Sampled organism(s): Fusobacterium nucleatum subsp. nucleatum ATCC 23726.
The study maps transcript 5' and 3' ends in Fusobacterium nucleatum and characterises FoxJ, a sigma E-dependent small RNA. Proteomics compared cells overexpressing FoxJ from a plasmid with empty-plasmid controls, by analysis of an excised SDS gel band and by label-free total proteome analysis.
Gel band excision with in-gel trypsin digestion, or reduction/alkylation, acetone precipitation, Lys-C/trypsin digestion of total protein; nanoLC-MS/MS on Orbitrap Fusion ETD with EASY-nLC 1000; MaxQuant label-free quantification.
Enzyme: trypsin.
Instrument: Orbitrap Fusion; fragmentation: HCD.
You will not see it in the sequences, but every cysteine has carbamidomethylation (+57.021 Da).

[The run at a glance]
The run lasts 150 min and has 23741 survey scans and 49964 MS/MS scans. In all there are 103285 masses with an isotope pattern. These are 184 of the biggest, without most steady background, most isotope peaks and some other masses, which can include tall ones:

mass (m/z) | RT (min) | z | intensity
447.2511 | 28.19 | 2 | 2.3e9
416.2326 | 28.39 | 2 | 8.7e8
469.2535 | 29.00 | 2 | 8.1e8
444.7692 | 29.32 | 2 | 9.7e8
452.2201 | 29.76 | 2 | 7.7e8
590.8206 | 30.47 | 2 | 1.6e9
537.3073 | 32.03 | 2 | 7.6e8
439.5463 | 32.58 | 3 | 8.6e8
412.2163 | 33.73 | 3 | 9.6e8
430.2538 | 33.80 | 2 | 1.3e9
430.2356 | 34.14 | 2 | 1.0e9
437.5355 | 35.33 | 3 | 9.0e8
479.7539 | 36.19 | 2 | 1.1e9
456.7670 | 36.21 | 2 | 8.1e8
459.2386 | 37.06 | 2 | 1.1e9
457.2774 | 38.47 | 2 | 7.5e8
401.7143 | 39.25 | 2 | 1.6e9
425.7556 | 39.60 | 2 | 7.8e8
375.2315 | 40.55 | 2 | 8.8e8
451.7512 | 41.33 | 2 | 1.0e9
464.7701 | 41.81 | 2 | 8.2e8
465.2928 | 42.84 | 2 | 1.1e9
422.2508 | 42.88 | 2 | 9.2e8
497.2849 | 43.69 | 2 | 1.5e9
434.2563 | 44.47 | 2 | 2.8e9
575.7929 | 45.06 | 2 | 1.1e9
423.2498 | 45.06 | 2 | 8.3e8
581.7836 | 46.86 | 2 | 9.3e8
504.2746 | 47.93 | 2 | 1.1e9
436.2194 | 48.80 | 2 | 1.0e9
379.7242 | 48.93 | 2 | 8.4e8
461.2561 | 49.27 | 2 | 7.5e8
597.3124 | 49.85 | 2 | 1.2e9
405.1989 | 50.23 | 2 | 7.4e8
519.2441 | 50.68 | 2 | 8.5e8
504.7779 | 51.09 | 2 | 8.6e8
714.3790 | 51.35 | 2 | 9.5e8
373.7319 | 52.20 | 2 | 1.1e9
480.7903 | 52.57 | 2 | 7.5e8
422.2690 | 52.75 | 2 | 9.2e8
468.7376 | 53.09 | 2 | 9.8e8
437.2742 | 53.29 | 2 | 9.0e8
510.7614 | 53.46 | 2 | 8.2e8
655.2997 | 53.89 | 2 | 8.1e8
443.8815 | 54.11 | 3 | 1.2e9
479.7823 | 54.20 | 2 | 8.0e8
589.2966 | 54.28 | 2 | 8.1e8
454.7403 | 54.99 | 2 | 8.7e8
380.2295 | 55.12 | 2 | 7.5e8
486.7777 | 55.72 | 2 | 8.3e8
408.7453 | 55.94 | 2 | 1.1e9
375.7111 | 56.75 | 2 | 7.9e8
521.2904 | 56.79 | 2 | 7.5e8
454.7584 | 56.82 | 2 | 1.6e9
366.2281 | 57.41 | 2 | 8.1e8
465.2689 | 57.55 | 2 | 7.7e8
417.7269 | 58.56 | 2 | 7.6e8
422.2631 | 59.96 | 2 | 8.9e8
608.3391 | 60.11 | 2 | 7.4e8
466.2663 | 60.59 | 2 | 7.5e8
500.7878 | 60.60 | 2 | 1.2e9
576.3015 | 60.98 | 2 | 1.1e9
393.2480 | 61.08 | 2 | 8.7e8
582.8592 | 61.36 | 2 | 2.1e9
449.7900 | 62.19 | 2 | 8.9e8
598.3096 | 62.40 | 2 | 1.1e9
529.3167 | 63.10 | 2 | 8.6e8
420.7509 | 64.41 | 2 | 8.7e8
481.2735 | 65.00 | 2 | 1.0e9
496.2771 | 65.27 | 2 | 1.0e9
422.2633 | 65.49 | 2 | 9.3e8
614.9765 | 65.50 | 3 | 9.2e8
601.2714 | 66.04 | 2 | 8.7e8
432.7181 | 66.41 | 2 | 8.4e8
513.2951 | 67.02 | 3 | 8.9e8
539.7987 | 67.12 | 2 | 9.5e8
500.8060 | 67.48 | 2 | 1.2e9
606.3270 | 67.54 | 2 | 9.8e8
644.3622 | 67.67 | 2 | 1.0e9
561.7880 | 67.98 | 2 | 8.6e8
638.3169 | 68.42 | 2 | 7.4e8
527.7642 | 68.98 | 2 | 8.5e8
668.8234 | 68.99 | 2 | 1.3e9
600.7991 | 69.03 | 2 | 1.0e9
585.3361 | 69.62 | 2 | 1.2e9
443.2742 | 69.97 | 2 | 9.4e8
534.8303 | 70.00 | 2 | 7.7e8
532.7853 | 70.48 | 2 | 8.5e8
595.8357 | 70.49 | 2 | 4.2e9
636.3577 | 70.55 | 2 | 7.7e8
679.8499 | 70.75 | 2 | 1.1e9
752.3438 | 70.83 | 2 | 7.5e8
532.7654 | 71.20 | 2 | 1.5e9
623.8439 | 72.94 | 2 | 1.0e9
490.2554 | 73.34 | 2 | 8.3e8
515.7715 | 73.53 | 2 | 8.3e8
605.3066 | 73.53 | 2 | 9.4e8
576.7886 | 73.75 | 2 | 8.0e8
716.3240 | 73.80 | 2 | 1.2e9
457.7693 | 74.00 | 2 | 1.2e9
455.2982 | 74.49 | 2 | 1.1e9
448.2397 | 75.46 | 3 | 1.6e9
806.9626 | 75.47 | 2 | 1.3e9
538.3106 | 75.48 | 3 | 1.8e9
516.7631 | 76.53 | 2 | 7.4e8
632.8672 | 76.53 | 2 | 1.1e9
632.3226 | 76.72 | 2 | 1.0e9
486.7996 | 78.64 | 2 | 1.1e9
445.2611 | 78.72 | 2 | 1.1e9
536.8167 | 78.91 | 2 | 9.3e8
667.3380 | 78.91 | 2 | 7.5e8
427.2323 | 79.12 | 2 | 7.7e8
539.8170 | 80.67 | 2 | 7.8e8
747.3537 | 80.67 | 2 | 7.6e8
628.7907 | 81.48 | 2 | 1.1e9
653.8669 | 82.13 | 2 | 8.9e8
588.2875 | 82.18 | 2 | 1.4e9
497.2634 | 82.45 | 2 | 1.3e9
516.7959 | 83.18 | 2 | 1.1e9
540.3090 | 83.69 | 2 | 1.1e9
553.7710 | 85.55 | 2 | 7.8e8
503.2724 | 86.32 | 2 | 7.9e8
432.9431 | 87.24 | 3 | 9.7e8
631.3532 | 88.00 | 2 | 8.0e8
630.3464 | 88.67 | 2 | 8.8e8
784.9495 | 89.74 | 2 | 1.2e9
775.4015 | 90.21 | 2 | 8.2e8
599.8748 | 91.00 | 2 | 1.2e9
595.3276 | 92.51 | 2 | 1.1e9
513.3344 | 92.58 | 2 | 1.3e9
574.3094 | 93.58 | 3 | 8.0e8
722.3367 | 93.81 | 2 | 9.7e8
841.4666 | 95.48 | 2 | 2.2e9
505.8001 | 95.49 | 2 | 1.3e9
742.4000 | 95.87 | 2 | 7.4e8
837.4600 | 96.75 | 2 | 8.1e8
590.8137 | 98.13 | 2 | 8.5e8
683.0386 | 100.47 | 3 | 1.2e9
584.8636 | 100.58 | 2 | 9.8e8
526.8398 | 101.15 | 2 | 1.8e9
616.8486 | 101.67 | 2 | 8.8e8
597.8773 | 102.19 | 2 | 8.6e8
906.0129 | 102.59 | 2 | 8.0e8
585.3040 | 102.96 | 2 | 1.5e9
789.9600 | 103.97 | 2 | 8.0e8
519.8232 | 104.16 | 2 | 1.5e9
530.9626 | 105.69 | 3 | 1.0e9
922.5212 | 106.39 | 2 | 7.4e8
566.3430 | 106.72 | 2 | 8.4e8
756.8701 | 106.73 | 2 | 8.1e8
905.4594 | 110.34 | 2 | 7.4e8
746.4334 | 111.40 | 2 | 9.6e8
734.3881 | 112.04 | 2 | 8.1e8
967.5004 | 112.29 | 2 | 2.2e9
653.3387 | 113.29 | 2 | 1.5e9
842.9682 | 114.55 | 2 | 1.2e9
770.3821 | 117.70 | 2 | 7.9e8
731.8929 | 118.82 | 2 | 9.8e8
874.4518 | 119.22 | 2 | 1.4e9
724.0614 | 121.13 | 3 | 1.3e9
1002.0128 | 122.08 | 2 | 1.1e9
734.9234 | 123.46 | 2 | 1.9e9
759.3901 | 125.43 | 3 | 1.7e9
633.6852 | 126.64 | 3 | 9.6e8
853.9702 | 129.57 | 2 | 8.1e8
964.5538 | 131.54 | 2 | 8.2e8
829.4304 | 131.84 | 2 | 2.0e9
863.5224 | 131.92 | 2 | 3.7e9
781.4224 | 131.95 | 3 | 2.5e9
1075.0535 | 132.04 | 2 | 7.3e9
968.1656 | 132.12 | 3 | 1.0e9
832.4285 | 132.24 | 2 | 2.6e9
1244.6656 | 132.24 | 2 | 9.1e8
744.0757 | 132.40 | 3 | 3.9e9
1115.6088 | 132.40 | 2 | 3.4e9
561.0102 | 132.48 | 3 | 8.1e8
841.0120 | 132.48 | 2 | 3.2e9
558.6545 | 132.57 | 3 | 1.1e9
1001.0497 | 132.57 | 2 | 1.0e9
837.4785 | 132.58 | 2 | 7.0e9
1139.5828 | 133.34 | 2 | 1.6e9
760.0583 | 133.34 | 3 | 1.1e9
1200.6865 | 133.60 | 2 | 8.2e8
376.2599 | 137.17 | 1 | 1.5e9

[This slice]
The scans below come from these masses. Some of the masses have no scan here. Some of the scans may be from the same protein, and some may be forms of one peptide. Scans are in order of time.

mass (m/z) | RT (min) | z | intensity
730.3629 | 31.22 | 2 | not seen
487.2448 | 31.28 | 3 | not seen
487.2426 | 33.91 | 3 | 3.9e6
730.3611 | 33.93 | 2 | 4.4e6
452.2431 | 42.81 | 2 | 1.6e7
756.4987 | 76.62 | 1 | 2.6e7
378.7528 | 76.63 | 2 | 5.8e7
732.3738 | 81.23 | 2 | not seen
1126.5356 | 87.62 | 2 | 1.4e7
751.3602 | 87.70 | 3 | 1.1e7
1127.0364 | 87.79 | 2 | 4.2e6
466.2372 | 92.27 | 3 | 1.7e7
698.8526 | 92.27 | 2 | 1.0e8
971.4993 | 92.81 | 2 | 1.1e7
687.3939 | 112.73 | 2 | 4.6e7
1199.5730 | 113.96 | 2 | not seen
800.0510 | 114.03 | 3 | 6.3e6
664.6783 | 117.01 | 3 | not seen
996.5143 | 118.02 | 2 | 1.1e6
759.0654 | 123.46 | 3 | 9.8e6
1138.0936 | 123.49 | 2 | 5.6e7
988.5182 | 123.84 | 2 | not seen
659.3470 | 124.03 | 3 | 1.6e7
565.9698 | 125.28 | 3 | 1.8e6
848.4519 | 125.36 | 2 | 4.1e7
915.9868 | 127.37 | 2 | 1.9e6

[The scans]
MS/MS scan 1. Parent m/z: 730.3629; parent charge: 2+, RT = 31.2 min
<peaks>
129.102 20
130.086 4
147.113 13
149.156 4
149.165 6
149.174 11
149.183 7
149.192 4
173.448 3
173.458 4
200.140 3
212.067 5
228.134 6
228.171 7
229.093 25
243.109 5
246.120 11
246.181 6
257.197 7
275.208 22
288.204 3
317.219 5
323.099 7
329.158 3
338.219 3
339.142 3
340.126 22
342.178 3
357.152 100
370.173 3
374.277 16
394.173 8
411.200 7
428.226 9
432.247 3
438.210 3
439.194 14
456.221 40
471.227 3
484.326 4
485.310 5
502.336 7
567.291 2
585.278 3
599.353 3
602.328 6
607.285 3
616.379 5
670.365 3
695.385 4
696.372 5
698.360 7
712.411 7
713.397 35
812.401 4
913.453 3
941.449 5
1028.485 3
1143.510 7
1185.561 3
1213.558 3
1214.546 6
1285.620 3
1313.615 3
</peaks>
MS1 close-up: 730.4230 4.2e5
Peptide call: NRGEQINESN(+0.98)AVK
Assignment confidence: probable
Annotated peaks: 147.113: y1; 246.181: y2; 317.219: y3; 432.247: y4; 585.278: b5; 698.360: b6; 812.401: b7; 941.449: b8; 471.227: b8++; 1028.485: b9; 1143.510: b10; 1214.546: b11; 1313.615: b12; 129.102: y1-H2O; 130.086: y1-NH3; 228.171: y2-H2O; 670.365: a6; 913.453: a8; 1285.620: a12

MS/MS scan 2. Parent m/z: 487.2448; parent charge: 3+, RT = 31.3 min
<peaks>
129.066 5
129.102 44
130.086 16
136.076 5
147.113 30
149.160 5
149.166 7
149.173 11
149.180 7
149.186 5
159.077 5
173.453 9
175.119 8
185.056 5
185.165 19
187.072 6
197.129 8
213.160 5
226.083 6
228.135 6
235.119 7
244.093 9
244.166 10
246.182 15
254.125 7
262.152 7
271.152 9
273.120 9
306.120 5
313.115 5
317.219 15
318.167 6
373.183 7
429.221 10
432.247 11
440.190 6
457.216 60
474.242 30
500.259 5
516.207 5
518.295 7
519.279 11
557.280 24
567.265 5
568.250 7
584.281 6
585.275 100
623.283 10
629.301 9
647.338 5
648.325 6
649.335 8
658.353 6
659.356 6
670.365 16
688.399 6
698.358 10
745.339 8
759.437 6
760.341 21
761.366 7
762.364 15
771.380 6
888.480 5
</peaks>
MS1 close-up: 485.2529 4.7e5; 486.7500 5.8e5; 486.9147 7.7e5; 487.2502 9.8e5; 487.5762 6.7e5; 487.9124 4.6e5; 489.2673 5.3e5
Same neutral mass as scan 1, at another charge and at about the same time. The peaks in common include that scan's b5, b6, y1, y2, y3 and y4.
Peptide call: NRGEQINESN(+0.98)AVK
Assignment confidence: probable
Annotated peaks: 147.113: y1; 246.182: y2; 317.219: y3; 432.247: y4; 519.279: y5; 648.325: y6; 762.364: y7; 271.152: b2; 457.216: b4; 585.275: b5; 698.358: b6; 129.102: y1-H2O; 130.086: y1-NH3; 745.339: y7-NH3; 429.221: y8-H2O++; 254.125: b2-NH3; 440.190: b4-NH3; 567.265: b5-H2O; 568.250: b5-NH3; 557.280: a5; 670.365: a6; 159.077: internal GE-CO; 187.072: internal GE; 226.083: internal NE-H2O; 228.135: internal IN; 244.093: internal NE

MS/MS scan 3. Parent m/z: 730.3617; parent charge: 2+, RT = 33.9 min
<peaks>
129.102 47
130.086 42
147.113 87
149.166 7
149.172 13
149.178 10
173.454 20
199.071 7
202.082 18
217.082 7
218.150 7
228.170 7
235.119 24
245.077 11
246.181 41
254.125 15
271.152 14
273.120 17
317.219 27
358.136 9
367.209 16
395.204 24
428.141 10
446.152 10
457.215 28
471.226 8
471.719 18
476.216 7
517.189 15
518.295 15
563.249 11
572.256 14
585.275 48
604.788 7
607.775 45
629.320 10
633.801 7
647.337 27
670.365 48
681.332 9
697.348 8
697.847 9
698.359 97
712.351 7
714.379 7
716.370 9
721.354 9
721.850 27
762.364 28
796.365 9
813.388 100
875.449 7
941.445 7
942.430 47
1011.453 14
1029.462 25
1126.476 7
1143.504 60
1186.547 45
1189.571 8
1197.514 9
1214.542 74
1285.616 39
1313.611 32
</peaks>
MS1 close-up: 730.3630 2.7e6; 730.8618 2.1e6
Same precursor as scan 1, but 3 min later. A modification may sit on another residue here, which would move the fragments between the two sites. The peaks in common include scan 1's b5, b6, b10, b11, b12, y1, y2 and y3.
Peptide call: NRGEQIN(+0.98)ESNAVK
Assignment confidence: secure
Annotated peaks: 147.113: y1; 246.181: y2; 317.219: y3; 518.295: y5; 647.337: y6; 762.364: y7; 875.449: y8; 1189.571: y11; 271.152: b2; 457.215: b4; 585.275: b5; 698.359: b6; 813.388: b7; 942.430: b8; 471.719: b8++; 1029.462: b9; 1143.504: b10; 572.256: b10++; 1214.542: b11; 607.775: b11++; 1313.611: b12; 129.102: y1-H2O; 130.086: y1-NH3; 228.170: y2-H2O; 254.125: b2-NH3; 681.332: b6-NH3; 796.365: b7-NH3; 1011.453: b9-H2O; 1126.476: b10-NH3; 563.249: b10-H2O++; 1197.514: b11-NH3; 670.365: a6; 1186.547: a11; 1285.616: a12; 721.354: precursor-H2O++; 721.850: precursor-NH3++; 199.071: internal ES-H2O; 202.082: internal SN; 217.082: internal ES; 245.077: internal N(+0.98)E; 273.120: internal SNA; 446.152: internal N(+0.98)ESN

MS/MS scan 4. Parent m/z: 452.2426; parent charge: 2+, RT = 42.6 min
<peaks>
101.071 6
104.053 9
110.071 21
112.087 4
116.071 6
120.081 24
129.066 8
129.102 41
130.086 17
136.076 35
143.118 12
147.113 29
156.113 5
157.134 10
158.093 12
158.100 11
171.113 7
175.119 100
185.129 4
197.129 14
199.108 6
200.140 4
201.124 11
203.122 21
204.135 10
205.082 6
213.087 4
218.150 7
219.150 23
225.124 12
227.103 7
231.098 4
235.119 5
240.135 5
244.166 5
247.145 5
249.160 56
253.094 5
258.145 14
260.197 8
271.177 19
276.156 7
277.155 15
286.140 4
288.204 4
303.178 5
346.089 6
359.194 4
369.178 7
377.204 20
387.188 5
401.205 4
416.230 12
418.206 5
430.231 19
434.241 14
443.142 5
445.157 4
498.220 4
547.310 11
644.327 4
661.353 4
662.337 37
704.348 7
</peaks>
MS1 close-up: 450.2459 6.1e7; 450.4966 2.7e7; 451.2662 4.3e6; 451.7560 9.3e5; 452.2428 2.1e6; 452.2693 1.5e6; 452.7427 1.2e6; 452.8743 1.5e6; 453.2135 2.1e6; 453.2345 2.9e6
Peptide call: KAAELDEK
Assignment confidence: uncertain
Competing matches: QLDDLATK - outside chance
More than one sequence is compatible with the scan.
Annotated peaks (top candidate): 147.113: y1; 276.156: y2; 704.348: y6; 200.140: b2; 271.177: b3; 129.102: y1-H2O; 130.086: y1-NH3; 258.145: y2-H2O

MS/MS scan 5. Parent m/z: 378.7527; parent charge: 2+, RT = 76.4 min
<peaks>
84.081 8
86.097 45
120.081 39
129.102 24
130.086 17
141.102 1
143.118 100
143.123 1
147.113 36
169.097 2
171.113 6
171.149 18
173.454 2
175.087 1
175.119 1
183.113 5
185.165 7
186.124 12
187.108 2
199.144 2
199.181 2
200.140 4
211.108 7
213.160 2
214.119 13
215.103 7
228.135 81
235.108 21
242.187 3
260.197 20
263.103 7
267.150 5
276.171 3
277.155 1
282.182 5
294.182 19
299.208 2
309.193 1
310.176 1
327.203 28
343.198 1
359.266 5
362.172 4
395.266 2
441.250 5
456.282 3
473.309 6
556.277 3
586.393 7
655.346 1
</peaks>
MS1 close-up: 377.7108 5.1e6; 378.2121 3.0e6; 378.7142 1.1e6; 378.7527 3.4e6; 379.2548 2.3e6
Peptide call: GILNVIK
Assignment confidence: secure
Annotated peaks: 147.113: y1; 260.197: y2; 359.266: y3; 473.309: y4; 586.393: y5; 171.113: b2; 129.102: y1-H2O; 130.086: y1-NH3; 242.187: y2-H2O; 456.282: y4-NH3; 143.118: a2; 185.165: internal VI-CO; 186.124: internal NV-CO; 200.140: internal LN-CO; 213.160: internal VI; 214.119: internal NV; 228.135: internal LN; 327.203: internal LNV; 84.081: Imm-K-NH3; 86.097: Imm-L/I

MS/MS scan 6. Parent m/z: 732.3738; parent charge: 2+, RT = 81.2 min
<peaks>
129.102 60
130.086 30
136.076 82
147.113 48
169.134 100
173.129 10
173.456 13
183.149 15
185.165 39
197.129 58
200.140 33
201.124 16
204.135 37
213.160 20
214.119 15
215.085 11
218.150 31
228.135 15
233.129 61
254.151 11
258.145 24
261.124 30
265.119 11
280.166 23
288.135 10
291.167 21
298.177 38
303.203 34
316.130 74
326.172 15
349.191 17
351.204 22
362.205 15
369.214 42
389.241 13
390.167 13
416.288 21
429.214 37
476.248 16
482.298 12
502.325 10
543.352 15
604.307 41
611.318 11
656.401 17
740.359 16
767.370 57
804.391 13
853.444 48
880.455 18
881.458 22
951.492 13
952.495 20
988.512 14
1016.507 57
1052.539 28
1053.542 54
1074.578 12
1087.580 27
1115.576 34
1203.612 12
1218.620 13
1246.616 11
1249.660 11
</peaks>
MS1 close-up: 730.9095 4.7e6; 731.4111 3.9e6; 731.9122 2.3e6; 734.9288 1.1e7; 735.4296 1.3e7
Peptide call: SIPNTAITQEFDK
Assignment confidence: probable
Annotated peaks: 147.113: y1; 767.370: y6; 880.455: y7; 951.492: y8; 476.248: y8++; 1052.539: y9; 201.124: b2; 298.177: b3; 129.102: y1-H2O; 130.086: y1-NH3; 1246.616: y11-NH3; 280.166: b3-H2O; 173.129: a2

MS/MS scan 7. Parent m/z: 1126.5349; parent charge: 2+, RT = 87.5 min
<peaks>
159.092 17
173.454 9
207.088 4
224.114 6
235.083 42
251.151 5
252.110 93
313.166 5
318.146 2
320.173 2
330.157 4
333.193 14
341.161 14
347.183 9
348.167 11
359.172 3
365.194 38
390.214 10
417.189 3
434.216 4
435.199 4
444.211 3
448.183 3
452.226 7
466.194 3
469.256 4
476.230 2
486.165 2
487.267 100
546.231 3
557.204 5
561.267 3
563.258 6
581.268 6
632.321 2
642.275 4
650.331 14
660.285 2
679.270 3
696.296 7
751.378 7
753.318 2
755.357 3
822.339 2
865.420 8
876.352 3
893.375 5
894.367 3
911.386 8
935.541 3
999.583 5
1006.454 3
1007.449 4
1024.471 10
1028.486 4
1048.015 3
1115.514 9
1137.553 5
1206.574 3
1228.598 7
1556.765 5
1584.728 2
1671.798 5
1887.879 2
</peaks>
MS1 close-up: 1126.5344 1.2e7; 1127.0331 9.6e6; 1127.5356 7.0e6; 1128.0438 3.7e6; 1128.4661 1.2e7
Peptide call: NHLSEN(+0.98)GSAILSYNTYPGWK
Assignment confidence: secure
Annotated peaks: 333.193: y2; 390.214: y3; 487.267: y4; 650.331: y5; 751.378: y6; 865.420: y7; 1028.486: y8; 1115.514: y9; 1228.598: y10; 1556.765: y14; 1671.798: y15; 1887.879: y17; 252.110: b2; 365.194: b3; 452.226: b4; 581.268: b5; 696.296: b6; 753.318: b7; 911.386: b9; 1024.471: b10; 1137.553: b11; 469.256: y4-H2O; 235.083: b2-NH3; 347.183: b3-H2O; 348.167: b3-NH3; 434.216: b4-H2O; 435.199: b4-NH3; 563.258: b5-H2O; 679.270: b6-NH3; 822.339: b8-H2O; 893.375: b9-H2O; 894.367: b9-NH3; 1006.454: b10-H2O; 1007.449: b10-NH3; 1206.574: b12-H2O; 1584.728: b15-H2O; 224.114: a2; 251.151: internal HL; 318.146: internal YPG; 341.161: internal PGW; 466.194: internal SYNT; 159.092: Imm-W

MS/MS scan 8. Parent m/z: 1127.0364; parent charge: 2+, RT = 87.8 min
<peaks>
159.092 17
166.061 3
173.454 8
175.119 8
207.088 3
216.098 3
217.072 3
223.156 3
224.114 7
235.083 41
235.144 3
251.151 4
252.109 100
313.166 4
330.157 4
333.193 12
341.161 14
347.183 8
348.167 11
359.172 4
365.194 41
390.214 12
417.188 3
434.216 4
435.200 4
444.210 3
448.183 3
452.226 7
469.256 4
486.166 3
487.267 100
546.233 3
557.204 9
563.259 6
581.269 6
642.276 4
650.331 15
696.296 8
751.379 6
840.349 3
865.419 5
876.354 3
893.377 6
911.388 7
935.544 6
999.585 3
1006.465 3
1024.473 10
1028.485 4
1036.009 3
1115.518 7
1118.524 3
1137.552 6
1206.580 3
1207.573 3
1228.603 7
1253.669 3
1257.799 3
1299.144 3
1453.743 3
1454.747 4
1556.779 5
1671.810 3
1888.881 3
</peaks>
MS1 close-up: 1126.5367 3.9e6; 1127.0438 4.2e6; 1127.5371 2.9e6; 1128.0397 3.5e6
Peptide call: NHLSEN(+0.98)GSAILSYNTYPGWK via the M+1 peak
Assignment confidence: probable
Annotated peaks: 333.193: y2; 390.214: y3; 487.267: y4; 650.331: y5; 751.379: y6; 865.419: y7; 1028.485: y8; 1115.518: y9; 1228.603: y10; 1556.779: y14; 1671.810: y15; 252.109: b2; 365.194: b3; 452.226: b4; 581.269: b5; 696.296: b6; 840.349: b8; 911.388: b9; 1024.473: b10; 1137.552: b11; 469.256: y4-H2O; 235.083: b2-NH3; 347.183: b3-H2O; 348.167: b3-NH3; 434.216: b4-H2O; 435.200: b4-NH3; 563.259: b5-H2O; 893.377: b9-H2O; 1006.465: b10-H2O; 1206.580: b12-H2O; 1207.573: b12-NH3; 224.114: a2; 216.098: internal NT; 223.156: internal HL-CO; 251.151: internal HL; 341.161: internal PGW; 159.092: Imm-W

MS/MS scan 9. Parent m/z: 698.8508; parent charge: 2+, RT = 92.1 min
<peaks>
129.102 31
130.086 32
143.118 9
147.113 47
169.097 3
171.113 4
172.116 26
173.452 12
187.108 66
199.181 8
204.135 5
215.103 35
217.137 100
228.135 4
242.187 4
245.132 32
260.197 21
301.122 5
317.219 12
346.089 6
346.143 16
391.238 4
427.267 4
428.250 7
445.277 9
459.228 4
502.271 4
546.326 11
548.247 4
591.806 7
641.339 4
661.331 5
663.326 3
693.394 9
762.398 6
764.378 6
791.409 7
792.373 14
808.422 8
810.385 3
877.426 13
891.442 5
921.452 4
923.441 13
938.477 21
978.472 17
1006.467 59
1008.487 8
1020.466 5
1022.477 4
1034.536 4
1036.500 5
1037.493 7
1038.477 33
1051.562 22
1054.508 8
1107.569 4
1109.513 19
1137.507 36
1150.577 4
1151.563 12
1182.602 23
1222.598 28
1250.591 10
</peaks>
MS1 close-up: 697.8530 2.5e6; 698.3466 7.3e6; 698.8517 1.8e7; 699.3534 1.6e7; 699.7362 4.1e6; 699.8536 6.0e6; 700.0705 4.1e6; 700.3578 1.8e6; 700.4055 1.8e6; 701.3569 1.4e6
Peptide call: DVMLFRDEMLK
Assignment confidence: secure
Annotated peaks: 147.113: y1; 260.197: y2; 391.238: y3; 791.409: y6; 938.477: y7; 1051.562: y8; 1182.602: y9; 591.806: y9++; 641.339: y10++; 215.103: b2; 346.143: b3; 459.228: b4; 762.398: b6; 877.426: b7; 1006.467: b8; 1137.507: b9; 1250.591: b10; 129.102: y1-H2O; 130.086: y1-NH3; 242.187: y2-H2O; 502.271: y4-H2O; 921.452: y7-NH3; 1034.536: y8-NH3; 187.108: a2; 978.472: a8; 1109.513: a9; 1222.598: a10; 548.247: internal FRDE
Likely co-fragmented peptide: MLLNDDFTQGLK, charge 2, m/z 697.85; its peaks: 245.132: b2; 317.219: y3; 445.277: y4; 546.326: y5; 693.394: y6; 808.422: y7; 1037.493: y9; 1150.577: y10

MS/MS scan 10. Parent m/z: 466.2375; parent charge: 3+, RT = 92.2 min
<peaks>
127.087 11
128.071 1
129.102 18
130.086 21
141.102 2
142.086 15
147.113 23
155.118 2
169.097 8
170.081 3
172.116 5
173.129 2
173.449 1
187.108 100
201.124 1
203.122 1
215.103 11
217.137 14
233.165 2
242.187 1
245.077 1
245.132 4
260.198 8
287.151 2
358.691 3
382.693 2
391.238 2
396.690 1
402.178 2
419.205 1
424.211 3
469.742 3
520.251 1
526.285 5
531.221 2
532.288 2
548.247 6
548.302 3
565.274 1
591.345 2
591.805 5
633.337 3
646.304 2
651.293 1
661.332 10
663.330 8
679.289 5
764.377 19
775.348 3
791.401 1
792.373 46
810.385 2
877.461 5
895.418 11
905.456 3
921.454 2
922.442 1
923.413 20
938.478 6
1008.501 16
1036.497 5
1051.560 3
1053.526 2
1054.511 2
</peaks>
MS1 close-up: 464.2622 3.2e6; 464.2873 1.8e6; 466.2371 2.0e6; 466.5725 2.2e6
Same neutral mass as scan 9, at another charge and at about the same time. The peaks in common include scan 9's b2, y1, y2, y3, y7, y8 and y9++.
Peptide call: DVMLFRDEMLK
Assignment confidence: secure
Annotated peaks: 147.113: y1; 260.198: y2; 391.238: y3; 938.478: y7; 469.742: y7++; 1051.560: y8; 526.285: y8++; 591.805: y9++; 215.103: b2; 129.102: y1-H2O; 130.086: y1-NH3; 242.187: y2-H2O; 921.454: y7-NH3; 187.108: a2; 217.137: internal ML-CO; 245.077: internal DE; 245.132: internal ML; 419.205: internal FRD; 532.288: internal LFRD; 548.247: internal FRDE; 548.302: internal MLFR

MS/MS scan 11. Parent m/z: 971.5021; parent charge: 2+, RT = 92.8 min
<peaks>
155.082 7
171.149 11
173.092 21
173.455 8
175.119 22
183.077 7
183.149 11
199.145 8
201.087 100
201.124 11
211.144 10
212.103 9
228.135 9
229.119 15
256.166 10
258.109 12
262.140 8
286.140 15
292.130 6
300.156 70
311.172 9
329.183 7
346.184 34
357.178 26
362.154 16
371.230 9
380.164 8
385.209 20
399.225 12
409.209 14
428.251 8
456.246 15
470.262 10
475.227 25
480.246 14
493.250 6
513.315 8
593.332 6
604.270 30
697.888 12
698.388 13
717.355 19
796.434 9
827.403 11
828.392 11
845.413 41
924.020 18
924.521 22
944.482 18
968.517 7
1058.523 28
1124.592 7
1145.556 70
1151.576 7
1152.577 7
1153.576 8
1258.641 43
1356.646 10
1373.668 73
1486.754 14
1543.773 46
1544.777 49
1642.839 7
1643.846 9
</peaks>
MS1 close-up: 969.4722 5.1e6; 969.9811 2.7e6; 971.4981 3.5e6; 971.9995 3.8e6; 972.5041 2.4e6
Peptide call: AEVVGIDLSNVQIEEGNR
Assignment confidence: secure
Annotated peaks: 175.119: y1; 346.184: y3; 475.227: y4; 604.270: y5; 717.355: y6; 845.413: y7; 944.482: y8; 1058.523: y9; 1145.556: y10; 1258.641: y11; 1373.668: y12; 1486.754: y13; 1543.773: y14; 1642.839: y15; 201.087: b2; 300.156: b3; 399.225: b4; 456.246: b5; 827.403: y7-H2O; 828.392: y7-NH3; 1356.646: y12-NH3; 183.077: b2-H2O; 173.092: a2; 371.230: a4; 428.251: a5; 171.149: internal VV-CO; 199.145: internal VV; 201.124: internal LS; 228.135: internal VQ; 229.119: internal EV; 256.166: internal VVG; 286.140: internal GID; 385.209: internal EVVG; 470.262: internal VQIE; 1544.777: y14 isotope; 1643.846: y15 isotope

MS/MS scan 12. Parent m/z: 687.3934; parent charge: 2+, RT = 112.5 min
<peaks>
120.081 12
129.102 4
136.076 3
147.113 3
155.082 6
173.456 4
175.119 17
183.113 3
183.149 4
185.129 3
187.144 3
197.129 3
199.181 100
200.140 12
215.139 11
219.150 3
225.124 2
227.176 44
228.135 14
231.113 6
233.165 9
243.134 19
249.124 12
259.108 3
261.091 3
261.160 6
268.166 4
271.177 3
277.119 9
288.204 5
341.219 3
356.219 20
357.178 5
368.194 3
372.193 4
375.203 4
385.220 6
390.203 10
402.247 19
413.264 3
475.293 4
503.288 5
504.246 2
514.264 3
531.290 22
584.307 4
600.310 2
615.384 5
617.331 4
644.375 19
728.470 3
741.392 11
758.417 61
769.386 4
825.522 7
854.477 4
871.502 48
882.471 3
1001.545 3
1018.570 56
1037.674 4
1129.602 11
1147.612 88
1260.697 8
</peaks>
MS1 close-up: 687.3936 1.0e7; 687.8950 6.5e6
Peptide call: IIEFLNLENIR
Assignment confidence: secure
Annotated peaks: 175.119: y1; 288.204: y2; 402.247: y3; 531.290: y4; 644.375: y5; 758.417: y6; 871.502: y7; 1018.570: y8; 1147.612: y9; 1260.697: y10; 227.176: b2; 356.219: b3; 503.288: b4; 271.177: y2-NH3; 385.220: y3-NH3; 514.264: y4-NH3; 741.392: y6-NH3; 854.477: y7-NH3; 1001.545: y8-NH3; 1129.602: y9-H2O; 199.181: a2; 475.293: a4; 200.140: internal LN-CO; 215.139: internal IE-CO; 225.124: internal IE-H2O; 228.135: internal LN; 233.165: internal FL-CO; 243.134: internal IE; 249.124: internal EF-CO; 259.108: internal EF-H2O; 261.160: internal FL; 277.119: internal EF; 341.219: internal LNL; 357.178: internal NLE; 372.193: internal IEF-H2O; 375.203: internal FLN; 390.203: internal IEF; 504.246: internal EFLN; 120.081: Imm-F

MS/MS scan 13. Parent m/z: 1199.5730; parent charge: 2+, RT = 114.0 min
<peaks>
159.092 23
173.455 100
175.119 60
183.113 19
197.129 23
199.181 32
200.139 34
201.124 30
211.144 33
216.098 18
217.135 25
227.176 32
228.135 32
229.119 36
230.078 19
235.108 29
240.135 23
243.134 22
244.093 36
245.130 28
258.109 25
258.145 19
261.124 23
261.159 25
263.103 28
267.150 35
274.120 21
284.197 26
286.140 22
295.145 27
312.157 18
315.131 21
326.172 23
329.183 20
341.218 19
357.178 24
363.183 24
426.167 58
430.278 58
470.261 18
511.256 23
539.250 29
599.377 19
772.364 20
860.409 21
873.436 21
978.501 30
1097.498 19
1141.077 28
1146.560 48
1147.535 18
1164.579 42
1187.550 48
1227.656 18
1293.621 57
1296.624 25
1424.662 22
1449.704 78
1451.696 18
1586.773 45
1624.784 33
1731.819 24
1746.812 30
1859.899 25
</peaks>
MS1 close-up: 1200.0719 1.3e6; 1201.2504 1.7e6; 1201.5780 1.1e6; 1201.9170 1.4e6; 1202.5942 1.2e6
Peptide call: FDYIICHGVFSWVNEEVQR
Assignment confidence: secure
Annotated peaks: 175.119: y1; 873.436: y7; 1146.560: y9; 1293.621: y10; 1449.704: y12; 1586.773: y13; 1746.812: y14; 1859.899: y15; 263.103: b2; 426.167: b3; 539.250: b4; 1624.784: b13; 235.108: a2; 511.256: a4; 357.178: internal EVQ; 159.092: Imm-W

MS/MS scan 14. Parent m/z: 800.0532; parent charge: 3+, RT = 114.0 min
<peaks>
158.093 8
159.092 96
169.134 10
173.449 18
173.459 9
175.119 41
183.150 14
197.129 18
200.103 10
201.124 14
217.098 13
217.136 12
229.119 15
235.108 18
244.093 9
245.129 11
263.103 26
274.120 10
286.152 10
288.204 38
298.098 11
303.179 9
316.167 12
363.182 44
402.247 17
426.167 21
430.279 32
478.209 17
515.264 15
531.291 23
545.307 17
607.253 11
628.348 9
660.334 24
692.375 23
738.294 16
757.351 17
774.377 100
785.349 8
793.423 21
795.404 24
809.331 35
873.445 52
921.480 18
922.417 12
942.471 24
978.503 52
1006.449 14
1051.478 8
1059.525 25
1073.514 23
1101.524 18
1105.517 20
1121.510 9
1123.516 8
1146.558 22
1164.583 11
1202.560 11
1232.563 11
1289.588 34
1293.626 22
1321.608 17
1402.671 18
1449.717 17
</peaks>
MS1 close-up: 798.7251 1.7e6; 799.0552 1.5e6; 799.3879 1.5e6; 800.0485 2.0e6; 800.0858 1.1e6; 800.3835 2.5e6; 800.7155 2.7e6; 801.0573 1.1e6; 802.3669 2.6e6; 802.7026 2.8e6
Same neutral mass as scan 13, in a different charge state and at about the same time. Shared peaks include that scan's b2, b3, y1, y7, y9, y10 and y12.
Peptide call: FDYIICHGVFSWVNEEVQR
Assignment confidence: probable
Annotated peaks: 175.119: y1; 303.179: y2; 402.247: y3; 531.291: y4; 660.334: y5; 774.377: y6; 873.445: y7; 1059.525: y8; 1146.558: y9; 1293.626: y10; 1449.717: y12; 263.103: b2; 426.167: b3; 1006.449: b8; 1105.517: b9; 158.093: y1-NH3; 286.152: y2-NH3; 757.351: y6-NH3; 1321.608: b11-H2O; 235.108: a2; 244.093: internal NE; 274.120: internal SW; 298.098: internal CH; 159.092: Imm-W
Likely co-fragmented peptide: LDSVGYHSLEMWGGATFDAALR, charge 3, m/z 799.38; its peaks: 229.119: b2; 288.204: y2; 430.279: y4; 545.307: y5; 692.375: y6; 793.423: y7; 921.480: y9; 978.503: y10; 1101.524: b10; 1164.583: y11; 1232.563: b11

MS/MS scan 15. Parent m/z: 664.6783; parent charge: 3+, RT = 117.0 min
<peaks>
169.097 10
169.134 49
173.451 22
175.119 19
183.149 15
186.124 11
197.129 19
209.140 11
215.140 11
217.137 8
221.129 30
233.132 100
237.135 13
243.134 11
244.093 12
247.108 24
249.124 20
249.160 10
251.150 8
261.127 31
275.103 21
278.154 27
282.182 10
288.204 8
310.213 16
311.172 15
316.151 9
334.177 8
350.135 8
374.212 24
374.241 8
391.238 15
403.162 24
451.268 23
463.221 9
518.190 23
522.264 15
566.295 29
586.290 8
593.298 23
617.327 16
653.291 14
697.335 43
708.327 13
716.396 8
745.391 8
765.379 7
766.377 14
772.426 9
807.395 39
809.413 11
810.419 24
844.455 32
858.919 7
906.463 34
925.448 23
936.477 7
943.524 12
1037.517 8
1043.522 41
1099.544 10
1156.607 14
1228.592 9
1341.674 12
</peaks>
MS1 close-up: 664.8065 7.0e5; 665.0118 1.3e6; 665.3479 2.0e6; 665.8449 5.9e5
Peptide call: M(+15.99)LLEYGLIHVVDSDLMK
Assignment confidence: secure
Annotated peaks: 278.154: y2; 391.238: y3; 593.298: y5; 708.327: y6; 807.395: y7; 906.463: y8; 1043.522: y9; 522.264: y9++; 1156.607: y10; 745.391: y13++; 261.127: b2; 374.212: b3; 197.129: b2-CH4SO; 310.213: b3-CH4SO; 772.426: b7-CH4SO; 233.132: a2; 316.151: internal SDL; 334.177: internal YGL; 350.135: internal EYG; 463.221: internal LEYG

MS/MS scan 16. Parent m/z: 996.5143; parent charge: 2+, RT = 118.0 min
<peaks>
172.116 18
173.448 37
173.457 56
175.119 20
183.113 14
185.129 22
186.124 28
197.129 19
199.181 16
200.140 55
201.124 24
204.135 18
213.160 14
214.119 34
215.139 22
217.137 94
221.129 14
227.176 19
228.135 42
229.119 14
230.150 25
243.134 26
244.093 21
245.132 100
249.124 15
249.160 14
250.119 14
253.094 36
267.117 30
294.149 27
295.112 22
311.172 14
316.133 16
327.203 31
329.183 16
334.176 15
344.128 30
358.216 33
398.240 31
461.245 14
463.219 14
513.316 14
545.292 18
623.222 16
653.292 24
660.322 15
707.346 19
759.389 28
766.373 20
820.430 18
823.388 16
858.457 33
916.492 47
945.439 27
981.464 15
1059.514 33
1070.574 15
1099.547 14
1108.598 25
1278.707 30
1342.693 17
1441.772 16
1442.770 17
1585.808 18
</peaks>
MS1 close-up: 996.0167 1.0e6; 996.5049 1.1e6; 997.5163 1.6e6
Peptide call: MLLEYGLIHVVDSDLM(+15.99)K
Assignment confidence: secure
Annotated peaks: 294.149: y2; 823.388: y7; 1059.514: y9; 245.132: b2; 358.216: b3; 707.346: b6; 820.430: b7; 1070.574: b9; 1585.808: b14; 230.150: y2-CH4SO; 545.292: y5-CH4SO; 660.322: y6-CH4SO; 759.389: y7-CH4SO; 858.457: y8-CH4SO; 1108.598: y10-CH4SO; 1278.707: y12-CH4SO; 1441.772: y13-CH4SO; 217.137: a2; 334.176: internal YGL; 463.219: internal LEYG; 1442.770: y13-CH4SO isotope

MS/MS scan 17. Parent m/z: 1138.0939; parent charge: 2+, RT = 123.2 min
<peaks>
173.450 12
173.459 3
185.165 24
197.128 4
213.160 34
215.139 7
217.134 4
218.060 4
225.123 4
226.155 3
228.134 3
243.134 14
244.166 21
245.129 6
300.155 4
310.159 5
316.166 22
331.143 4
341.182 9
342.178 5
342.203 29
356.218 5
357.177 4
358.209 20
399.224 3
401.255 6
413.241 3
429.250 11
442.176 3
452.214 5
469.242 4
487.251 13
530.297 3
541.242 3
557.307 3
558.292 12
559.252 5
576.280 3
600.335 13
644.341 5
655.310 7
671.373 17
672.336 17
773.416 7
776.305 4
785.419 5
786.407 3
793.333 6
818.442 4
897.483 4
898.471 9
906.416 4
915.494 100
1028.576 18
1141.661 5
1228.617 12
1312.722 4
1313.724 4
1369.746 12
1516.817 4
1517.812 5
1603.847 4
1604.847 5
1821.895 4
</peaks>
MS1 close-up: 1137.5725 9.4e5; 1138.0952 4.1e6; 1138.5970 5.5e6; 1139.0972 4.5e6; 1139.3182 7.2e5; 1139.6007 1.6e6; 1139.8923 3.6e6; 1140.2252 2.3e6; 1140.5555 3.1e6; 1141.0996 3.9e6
Peptide call: VLEIGCSFGGNIIPFALENPK
Assignment confidence: secure
Annotated peaks: 244.166: y2; 358.209: y3; 487.251: y4; 600.335: y5; 671.373: y6; 818.442: y7; 915.494: y8; 1028.576: y9; 1141.661: y10; 1312.722: y12; 1369.746: y13; 1516.817: y14; 1603.847: y15; 213.160: b2; 342.203: b3; 672.336: b6; 226.155: y2-H2O; 341.182: y3-NH3; 469.242: y4-H2O; 897.483: y8-H2O; 898.471: y8-NH3; 185.165: a2; 644.341: a6; 215.139: internal LE-CO; 217.134: internal PF-CO; 218.060: internal GC; 225.123: internal LE-H2O; 228.134: internal NI; 243.134: internal LE; 245.129: internal PF; 300.155: internal EIG; 316.166: internal PFA; 331.143: internal IGC; 342.178: internal GGNI; 356.218: internal LEI; 357.177: internal LEN; 413.241: internal LEIG; 429.250: internal IPFA; 558.292: internal PFALE; 1313.724: y12 isotope; 1517.812: y14 isotope; 1604.847: y15 isotope

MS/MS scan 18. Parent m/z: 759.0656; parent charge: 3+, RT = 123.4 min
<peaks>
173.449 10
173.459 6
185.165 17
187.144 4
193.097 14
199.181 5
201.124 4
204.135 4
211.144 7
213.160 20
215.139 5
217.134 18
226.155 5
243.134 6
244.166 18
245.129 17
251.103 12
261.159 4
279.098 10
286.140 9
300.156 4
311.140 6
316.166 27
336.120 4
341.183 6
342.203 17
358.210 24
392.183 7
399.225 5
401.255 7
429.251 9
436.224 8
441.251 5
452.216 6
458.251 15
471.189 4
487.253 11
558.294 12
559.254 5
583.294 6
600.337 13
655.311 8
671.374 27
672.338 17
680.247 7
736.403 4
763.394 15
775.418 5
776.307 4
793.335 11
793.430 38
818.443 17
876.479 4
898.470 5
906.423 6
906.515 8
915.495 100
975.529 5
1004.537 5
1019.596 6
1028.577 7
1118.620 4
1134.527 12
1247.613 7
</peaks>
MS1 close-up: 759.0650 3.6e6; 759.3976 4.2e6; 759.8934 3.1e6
The same neutral mass as scan 17, in a different charge state and at about the same time. Recurring here: scan 17's y2, y3, y4, y5, y6, y7, y8 and y9.
Peptide call: VLEIGCSFGGNIIPFALENPK
Assignment confidence: secure
Annotated peaks: 244.166: y2; 358.210: y3; 487.253: y4; 600.337: y5; 671.374: y6; 818.443: y7; 915.495: y8; 458.251: y8++; 1028.577: y9; 213.160: b2; 342.203: b3; 672.338: b6; 1134.527: b11; 1247.613: b12; 226.155: y2-H2O; 341.183: y3-NH3; 898.470: y8-NH3; 793.430: y15-H2O++; 185.165: a2; 211.144: internal IP; 215.139: internal LE-CO; 217.134: internal PF-CO; 243.134: internal LE; 245.129: internal PF; 300.156: internal EIG; 316.166: internal PFA; 429.251: internal IPFA; 558.294: internal PFALE

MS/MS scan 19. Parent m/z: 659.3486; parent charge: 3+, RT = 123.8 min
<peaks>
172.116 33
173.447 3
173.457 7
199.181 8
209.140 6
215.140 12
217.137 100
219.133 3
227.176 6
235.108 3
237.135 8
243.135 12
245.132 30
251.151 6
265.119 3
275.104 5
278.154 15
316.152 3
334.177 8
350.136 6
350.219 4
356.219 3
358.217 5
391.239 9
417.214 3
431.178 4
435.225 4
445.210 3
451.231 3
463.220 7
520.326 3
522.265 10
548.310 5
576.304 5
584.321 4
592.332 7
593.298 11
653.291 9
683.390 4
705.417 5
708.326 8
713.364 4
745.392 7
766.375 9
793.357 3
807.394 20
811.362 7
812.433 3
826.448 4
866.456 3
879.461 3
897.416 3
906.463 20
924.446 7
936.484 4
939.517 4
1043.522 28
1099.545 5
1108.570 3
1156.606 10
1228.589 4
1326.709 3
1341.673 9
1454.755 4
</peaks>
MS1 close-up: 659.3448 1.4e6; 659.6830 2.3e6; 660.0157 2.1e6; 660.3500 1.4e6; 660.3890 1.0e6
Against scan 15, this peptide measures about 15.99 Da lighter. Shared peaks include that scan's y5, y6, y7, y8, y9, y9++, y10 and y13++. Moved by the same mass: scan 15's b2 to 245.132, b3 to 358.217.
Peptide call: MLLEYGLIHVVDSDLMK
Assignment confidence: secure
Annotated peaks: 278.154: y2; 391.239: y3; 593.298: y5; 708.326: y6; 807.394: y7; 906.463: y8; 1043.522: y9; 522.265: y9++; 1156.606: y10; 1326.709: y12; 745.392: y13++; 866.456: y15++; 245.132: b2; 358.217: b3; 217.137: a2; 199.181: internal LL-CO; 209.140: internal HV-CO; 215.140: internal LE-CO; 227.176: internal LL; 237.135: internal HV; 243.135: internal LE; 251.151: internal IH; 316.152: internal SDL; 334.177: internal YGL; 350.136: internal EYG; 350.219: internal IHV; 356.219: internal LLE; 431.178: internal DSDL; 451.231: internal HVVD; 463.220: internal LEYG

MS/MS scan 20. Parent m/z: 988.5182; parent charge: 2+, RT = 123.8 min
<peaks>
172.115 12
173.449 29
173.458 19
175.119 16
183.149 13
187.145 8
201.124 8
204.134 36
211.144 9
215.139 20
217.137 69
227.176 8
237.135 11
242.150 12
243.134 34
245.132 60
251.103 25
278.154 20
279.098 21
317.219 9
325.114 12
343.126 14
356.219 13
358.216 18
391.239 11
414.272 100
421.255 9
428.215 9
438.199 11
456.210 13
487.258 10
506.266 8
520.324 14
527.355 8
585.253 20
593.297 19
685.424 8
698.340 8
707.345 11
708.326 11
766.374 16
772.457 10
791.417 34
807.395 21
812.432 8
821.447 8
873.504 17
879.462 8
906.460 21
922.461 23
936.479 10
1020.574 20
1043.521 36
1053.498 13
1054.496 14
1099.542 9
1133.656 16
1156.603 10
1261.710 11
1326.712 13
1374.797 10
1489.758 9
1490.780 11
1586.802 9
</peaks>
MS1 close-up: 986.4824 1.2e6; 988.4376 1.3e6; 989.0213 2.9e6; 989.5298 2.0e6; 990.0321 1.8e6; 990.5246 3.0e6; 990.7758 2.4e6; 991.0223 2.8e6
The same neutral mass as scan 19, in a different charge state and at about the same time. Recurring here: that scan's y3, y5, y6, y7, y8, y9, y10 and y12.
Peptide call: MLLEYGLIHVVDSDLMK
Assignment confidence: secure
Annotated peaks: 278.154: y2; 391.239: y3; 506.266: y4; 593.297: y5; 708.326: y6; 807.395: y7; 906.460: y8; 1043.521: y9; 1156.603: y10; 1326.712: y12; 245.132: b2; 358.216: b3; 487.258: b4; 707.345: b6; 217.137: a2; 356.219: internal LLE; 421.255: internal GLIH

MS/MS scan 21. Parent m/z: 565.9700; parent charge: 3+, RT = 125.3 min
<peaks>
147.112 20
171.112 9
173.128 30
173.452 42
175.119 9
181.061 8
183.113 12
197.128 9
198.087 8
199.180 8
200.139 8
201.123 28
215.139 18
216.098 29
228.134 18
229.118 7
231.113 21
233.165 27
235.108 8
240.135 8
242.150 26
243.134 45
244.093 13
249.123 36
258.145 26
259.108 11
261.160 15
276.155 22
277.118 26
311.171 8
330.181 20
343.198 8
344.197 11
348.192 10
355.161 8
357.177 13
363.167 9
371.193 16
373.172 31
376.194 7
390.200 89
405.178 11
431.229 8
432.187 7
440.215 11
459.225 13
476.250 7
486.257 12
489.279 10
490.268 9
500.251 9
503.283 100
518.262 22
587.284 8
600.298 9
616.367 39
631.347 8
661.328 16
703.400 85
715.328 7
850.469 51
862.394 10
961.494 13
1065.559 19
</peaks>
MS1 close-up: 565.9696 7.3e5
Peptide call: GAIEFLSQFSILNEK
Assignment confidence: secure
Annotated peaks: 147.112: y1; 276.155: y2; 390.200: y3; 503.283: y4; 616.367: y5; 703.400: y6; 850.469: y7; 1065.559: y9; 242.150: b3; 371.193: b4; 518.262: b5; 631.347: b6; 258.145: y2-H2O; 373.172: y3-NH3; 486.257: y4-NH3; 343.198: y6-H2O++; 961.494: y8-NH3; 500.251: b5-H2O; 490.268: a5; 173.128: internal LS-CO; 183.113: internal LS-H2O; 198.087: internal SQ-H2O; 200.139: internal LN-CO; 201.123: internal LS; 215.139: internal IE-CO; 216.098: internal SQ; 228.134: internal LN; 233.165: internal FL-CO; 235.108: internal FS; 243.134: internal IE; 244.093: internal NE; 249.123: internal EF-CO; 259.108: internal EF-H2O; 261.160: internal FL; 277.118: internal EF; 330.181: internal FLS-H2O; 348.192: internal FLS; 357.177: internal LNE; 363.167: internal SQF; 476.250: internal FLSQ

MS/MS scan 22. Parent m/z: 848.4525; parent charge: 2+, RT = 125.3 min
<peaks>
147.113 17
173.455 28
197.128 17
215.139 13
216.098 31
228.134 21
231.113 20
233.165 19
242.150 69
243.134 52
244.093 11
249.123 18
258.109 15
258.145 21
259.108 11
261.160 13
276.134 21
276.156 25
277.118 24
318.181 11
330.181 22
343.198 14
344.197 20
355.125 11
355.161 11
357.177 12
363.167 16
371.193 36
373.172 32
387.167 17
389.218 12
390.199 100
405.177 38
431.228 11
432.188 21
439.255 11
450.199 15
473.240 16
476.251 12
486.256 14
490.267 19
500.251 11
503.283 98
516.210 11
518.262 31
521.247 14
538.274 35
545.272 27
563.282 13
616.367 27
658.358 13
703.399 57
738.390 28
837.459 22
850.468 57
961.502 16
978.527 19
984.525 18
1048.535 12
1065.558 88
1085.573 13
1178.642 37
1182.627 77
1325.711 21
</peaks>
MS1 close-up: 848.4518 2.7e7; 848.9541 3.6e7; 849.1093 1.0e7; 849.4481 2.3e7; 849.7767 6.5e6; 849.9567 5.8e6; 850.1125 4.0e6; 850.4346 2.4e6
Same neutral mass as scan 21, at another charge and at about the same time. Shared peaks include that scan's y1, y2, y3, y4, y5, y6, y7 and y9.
Peptide call: GAIEFLSQFSILNEK
Assignment confidence: secure
Annotated peaks: 147.113: y1; 276.156: y2; 390.199: y3; 503.283: y4; 616.367: y5; 703.399: y6; 850.468: y7; 978.527: y8; 1065.558: y9; 1178.642: y10; 1325.711: y11; 242.150: b3; 371.193: b4; 518.262: b5; 258.145: y2-H2O; 373.172: y3-NH3; 486.256: y4-NH3; 961.502: y8-NH3; 1048.535: y9-NH3; 500.251: b5-H2O; 343.198: a4; 490.267: a5; 215.139: internal IE-CO; 216.098: internal SQ; 228.134: internal LN; 233.165: internal FL-CO; 243.134: internal IE; 244.093: internal NE; 249.123: internal EF-CO; 259.108: internal EF-H2O; 261.160: internal FL; 276.134: internal QF; 277.118: internal EF; 357.177: internal LNE; 363.167: internal SQF; 450.199: internal SQFS; 476.251: internal FLSQ
Likely co-fragmented peptide: ATPDGYTIGFINLPTFVSLPHER, charge 3, m/z 849.11; its peaks: 538.274: y4; 738.390: y6; 837.459: y7; 984.525: y8; 1085.573: y9; 1182.627: y10

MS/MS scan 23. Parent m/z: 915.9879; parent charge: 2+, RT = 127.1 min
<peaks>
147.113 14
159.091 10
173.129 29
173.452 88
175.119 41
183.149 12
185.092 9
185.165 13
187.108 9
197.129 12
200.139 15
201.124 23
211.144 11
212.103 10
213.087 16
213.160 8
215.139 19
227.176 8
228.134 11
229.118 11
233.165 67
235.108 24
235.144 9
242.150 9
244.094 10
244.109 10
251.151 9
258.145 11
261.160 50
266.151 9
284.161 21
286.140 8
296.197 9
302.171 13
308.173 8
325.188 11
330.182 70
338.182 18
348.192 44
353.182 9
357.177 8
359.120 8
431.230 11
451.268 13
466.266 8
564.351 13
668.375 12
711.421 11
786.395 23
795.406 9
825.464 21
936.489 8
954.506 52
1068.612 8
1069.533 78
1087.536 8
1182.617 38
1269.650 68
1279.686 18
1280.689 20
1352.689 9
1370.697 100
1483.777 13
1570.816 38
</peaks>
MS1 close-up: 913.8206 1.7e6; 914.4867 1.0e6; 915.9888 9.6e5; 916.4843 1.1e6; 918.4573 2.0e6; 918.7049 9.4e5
Peptide call: IFSITSIDENFLLYR
Assignment confidence: secure
Annotated peaks: 175.119: y1; 338.182: y2; 451.268: y3; 564.351: y4; 711.421: y5; 825.464: y6; 954.506: y7; 1069.533: y8; 1182.617: y9; 1269.650: y10; 1370.697: y11; 1483.777: y12; 1570.816: y13; 261.160: b2; 348.192: b3; 936.489: y7-H2O; 1352.689: y11-H2O; 330.182: b3-H2O; 233.165: a2; 173.129: internal SI-CO; 197.129: internal IT-H2O; 201.124: internal SI; 215.139: internal IT; 227.176: internal LL; 229.118: internal ID; 235.108: internal FS; 244.094: internal EN; 284.161: internal SIT-H2O; 302.171: internal SIT; 359.120: internal DEN

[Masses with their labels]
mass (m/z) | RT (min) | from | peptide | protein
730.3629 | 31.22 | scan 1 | NRGEQINESN(+0.98)AVK | Methyltransferase domain protein (D5RBN9)
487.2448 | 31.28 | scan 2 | NRGEQINESN(+0.98)AVK | Methyltransferase domain protein (D5RBN9)
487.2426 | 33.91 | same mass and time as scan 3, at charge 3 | NRGEQIN(+0.98)ESNAVK | Methyltransferase domain protein (D5RBN9)
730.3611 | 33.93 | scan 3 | NRGEQIN(+0.98)ESNAVK | Methyltransferase domain protein (D5RBN9)
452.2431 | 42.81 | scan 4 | KAAELDEK (only a guess) | -
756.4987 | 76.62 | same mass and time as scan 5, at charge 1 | GILNVIK | Methyltransferase domain protein (D5RBN9)
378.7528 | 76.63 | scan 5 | GILNVIK | Methyltransferase domain protein (D5RBN9)
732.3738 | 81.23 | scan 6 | SIPNTAITQEFDK | MORN repeat protein (D5RAX9)
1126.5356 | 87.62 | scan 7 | NHLSEN(+0.98)GSAILSYNTYPGWK | Methyltransferase domain protein (D5RBN9)
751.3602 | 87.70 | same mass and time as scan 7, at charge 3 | NHLSEN(+0.98)GSAILSYNTYPGWK | Methyltransferase domain protein (D5RBN9)
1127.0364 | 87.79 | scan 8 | NHLSEN(+0.98)GSAILSYNTYPGWK via the M+1 peak | Methyltransferase domain protein (D5RBN9)
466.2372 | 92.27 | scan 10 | DVMLFRDEMLK | Methyltransferase domain protein (D5RBN9)
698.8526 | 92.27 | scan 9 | DVMLFRDEMLK | Methyltransferase domain protein (D5RBN9)
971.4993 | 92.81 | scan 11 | AEVVGIDLSNVQIEEGNR | Methyltransferase domain protein (D5RBN9)
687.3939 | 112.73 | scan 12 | IIEFLNLENIR | Methyltransferase domain protein (D5RBN9)
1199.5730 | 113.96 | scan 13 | FDYIICHGVFSWVNEEVQR | Methyltransferase domain protein (D5RBN9)
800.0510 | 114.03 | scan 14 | FDYIICHGVFSWVNEEVQR | Methyltransferase domain protein (D5RBN9)
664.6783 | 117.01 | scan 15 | M(+15.99)LLEYGLIHVVDSDLMK | Methyltransferase domain protein (D5RBN9)
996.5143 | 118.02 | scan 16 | MLLEYGLIHVVDSDLM(+15.99)K | Methyltransferase domain protein (D5RBN9)
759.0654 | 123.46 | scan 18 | VLEIGCSFGGNIIPFALENPK | Methyltransferase domain protein (D5RBN9)
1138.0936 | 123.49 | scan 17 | VLEIGCSFGGNIIPFALENPK | Methyltransferase domain protein (D5RBN9)
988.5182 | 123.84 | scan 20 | MLLEYGLIHVVDSDLMK | Methyltransferase domain protein (D5RBN9)
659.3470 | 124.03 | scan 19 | MLLEYGLIHVVDSDLMK | Methyltransferase domain protein (D5RBN9)
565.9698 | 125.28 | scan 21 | GAIEFLSQFSILNEK | Methyltransferase domain protein (D5RBN9)
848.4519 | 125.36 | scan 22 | GAIEFLSQFSILNEK | Methyltransferase domain protein (D5RBN9)
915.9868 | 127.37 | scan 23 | IFSITSIDENFLLYR | MORN repeat protein (D5RAX9)

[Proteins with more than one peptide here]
- Scans 1, 2, 3, 5, 7, 8, 9, 10, 11, 12, 13, 14, 15, 16, 17, 18, 19, 20, 21 and 22: 10 peptides of Methyltransferase domain protein (HMPREF0397_0624, D5RBN9). These scans cover residues 54-103, 119-164, 171-194, 198-212 and 248-264 of its 517 residues.
- Scans 6 and 23: 2 peptides of MORN repeat protein (HMPREF0397_0364, D5RAX9). These scans cover residues 93-105 and 112-126 of its 504 residues.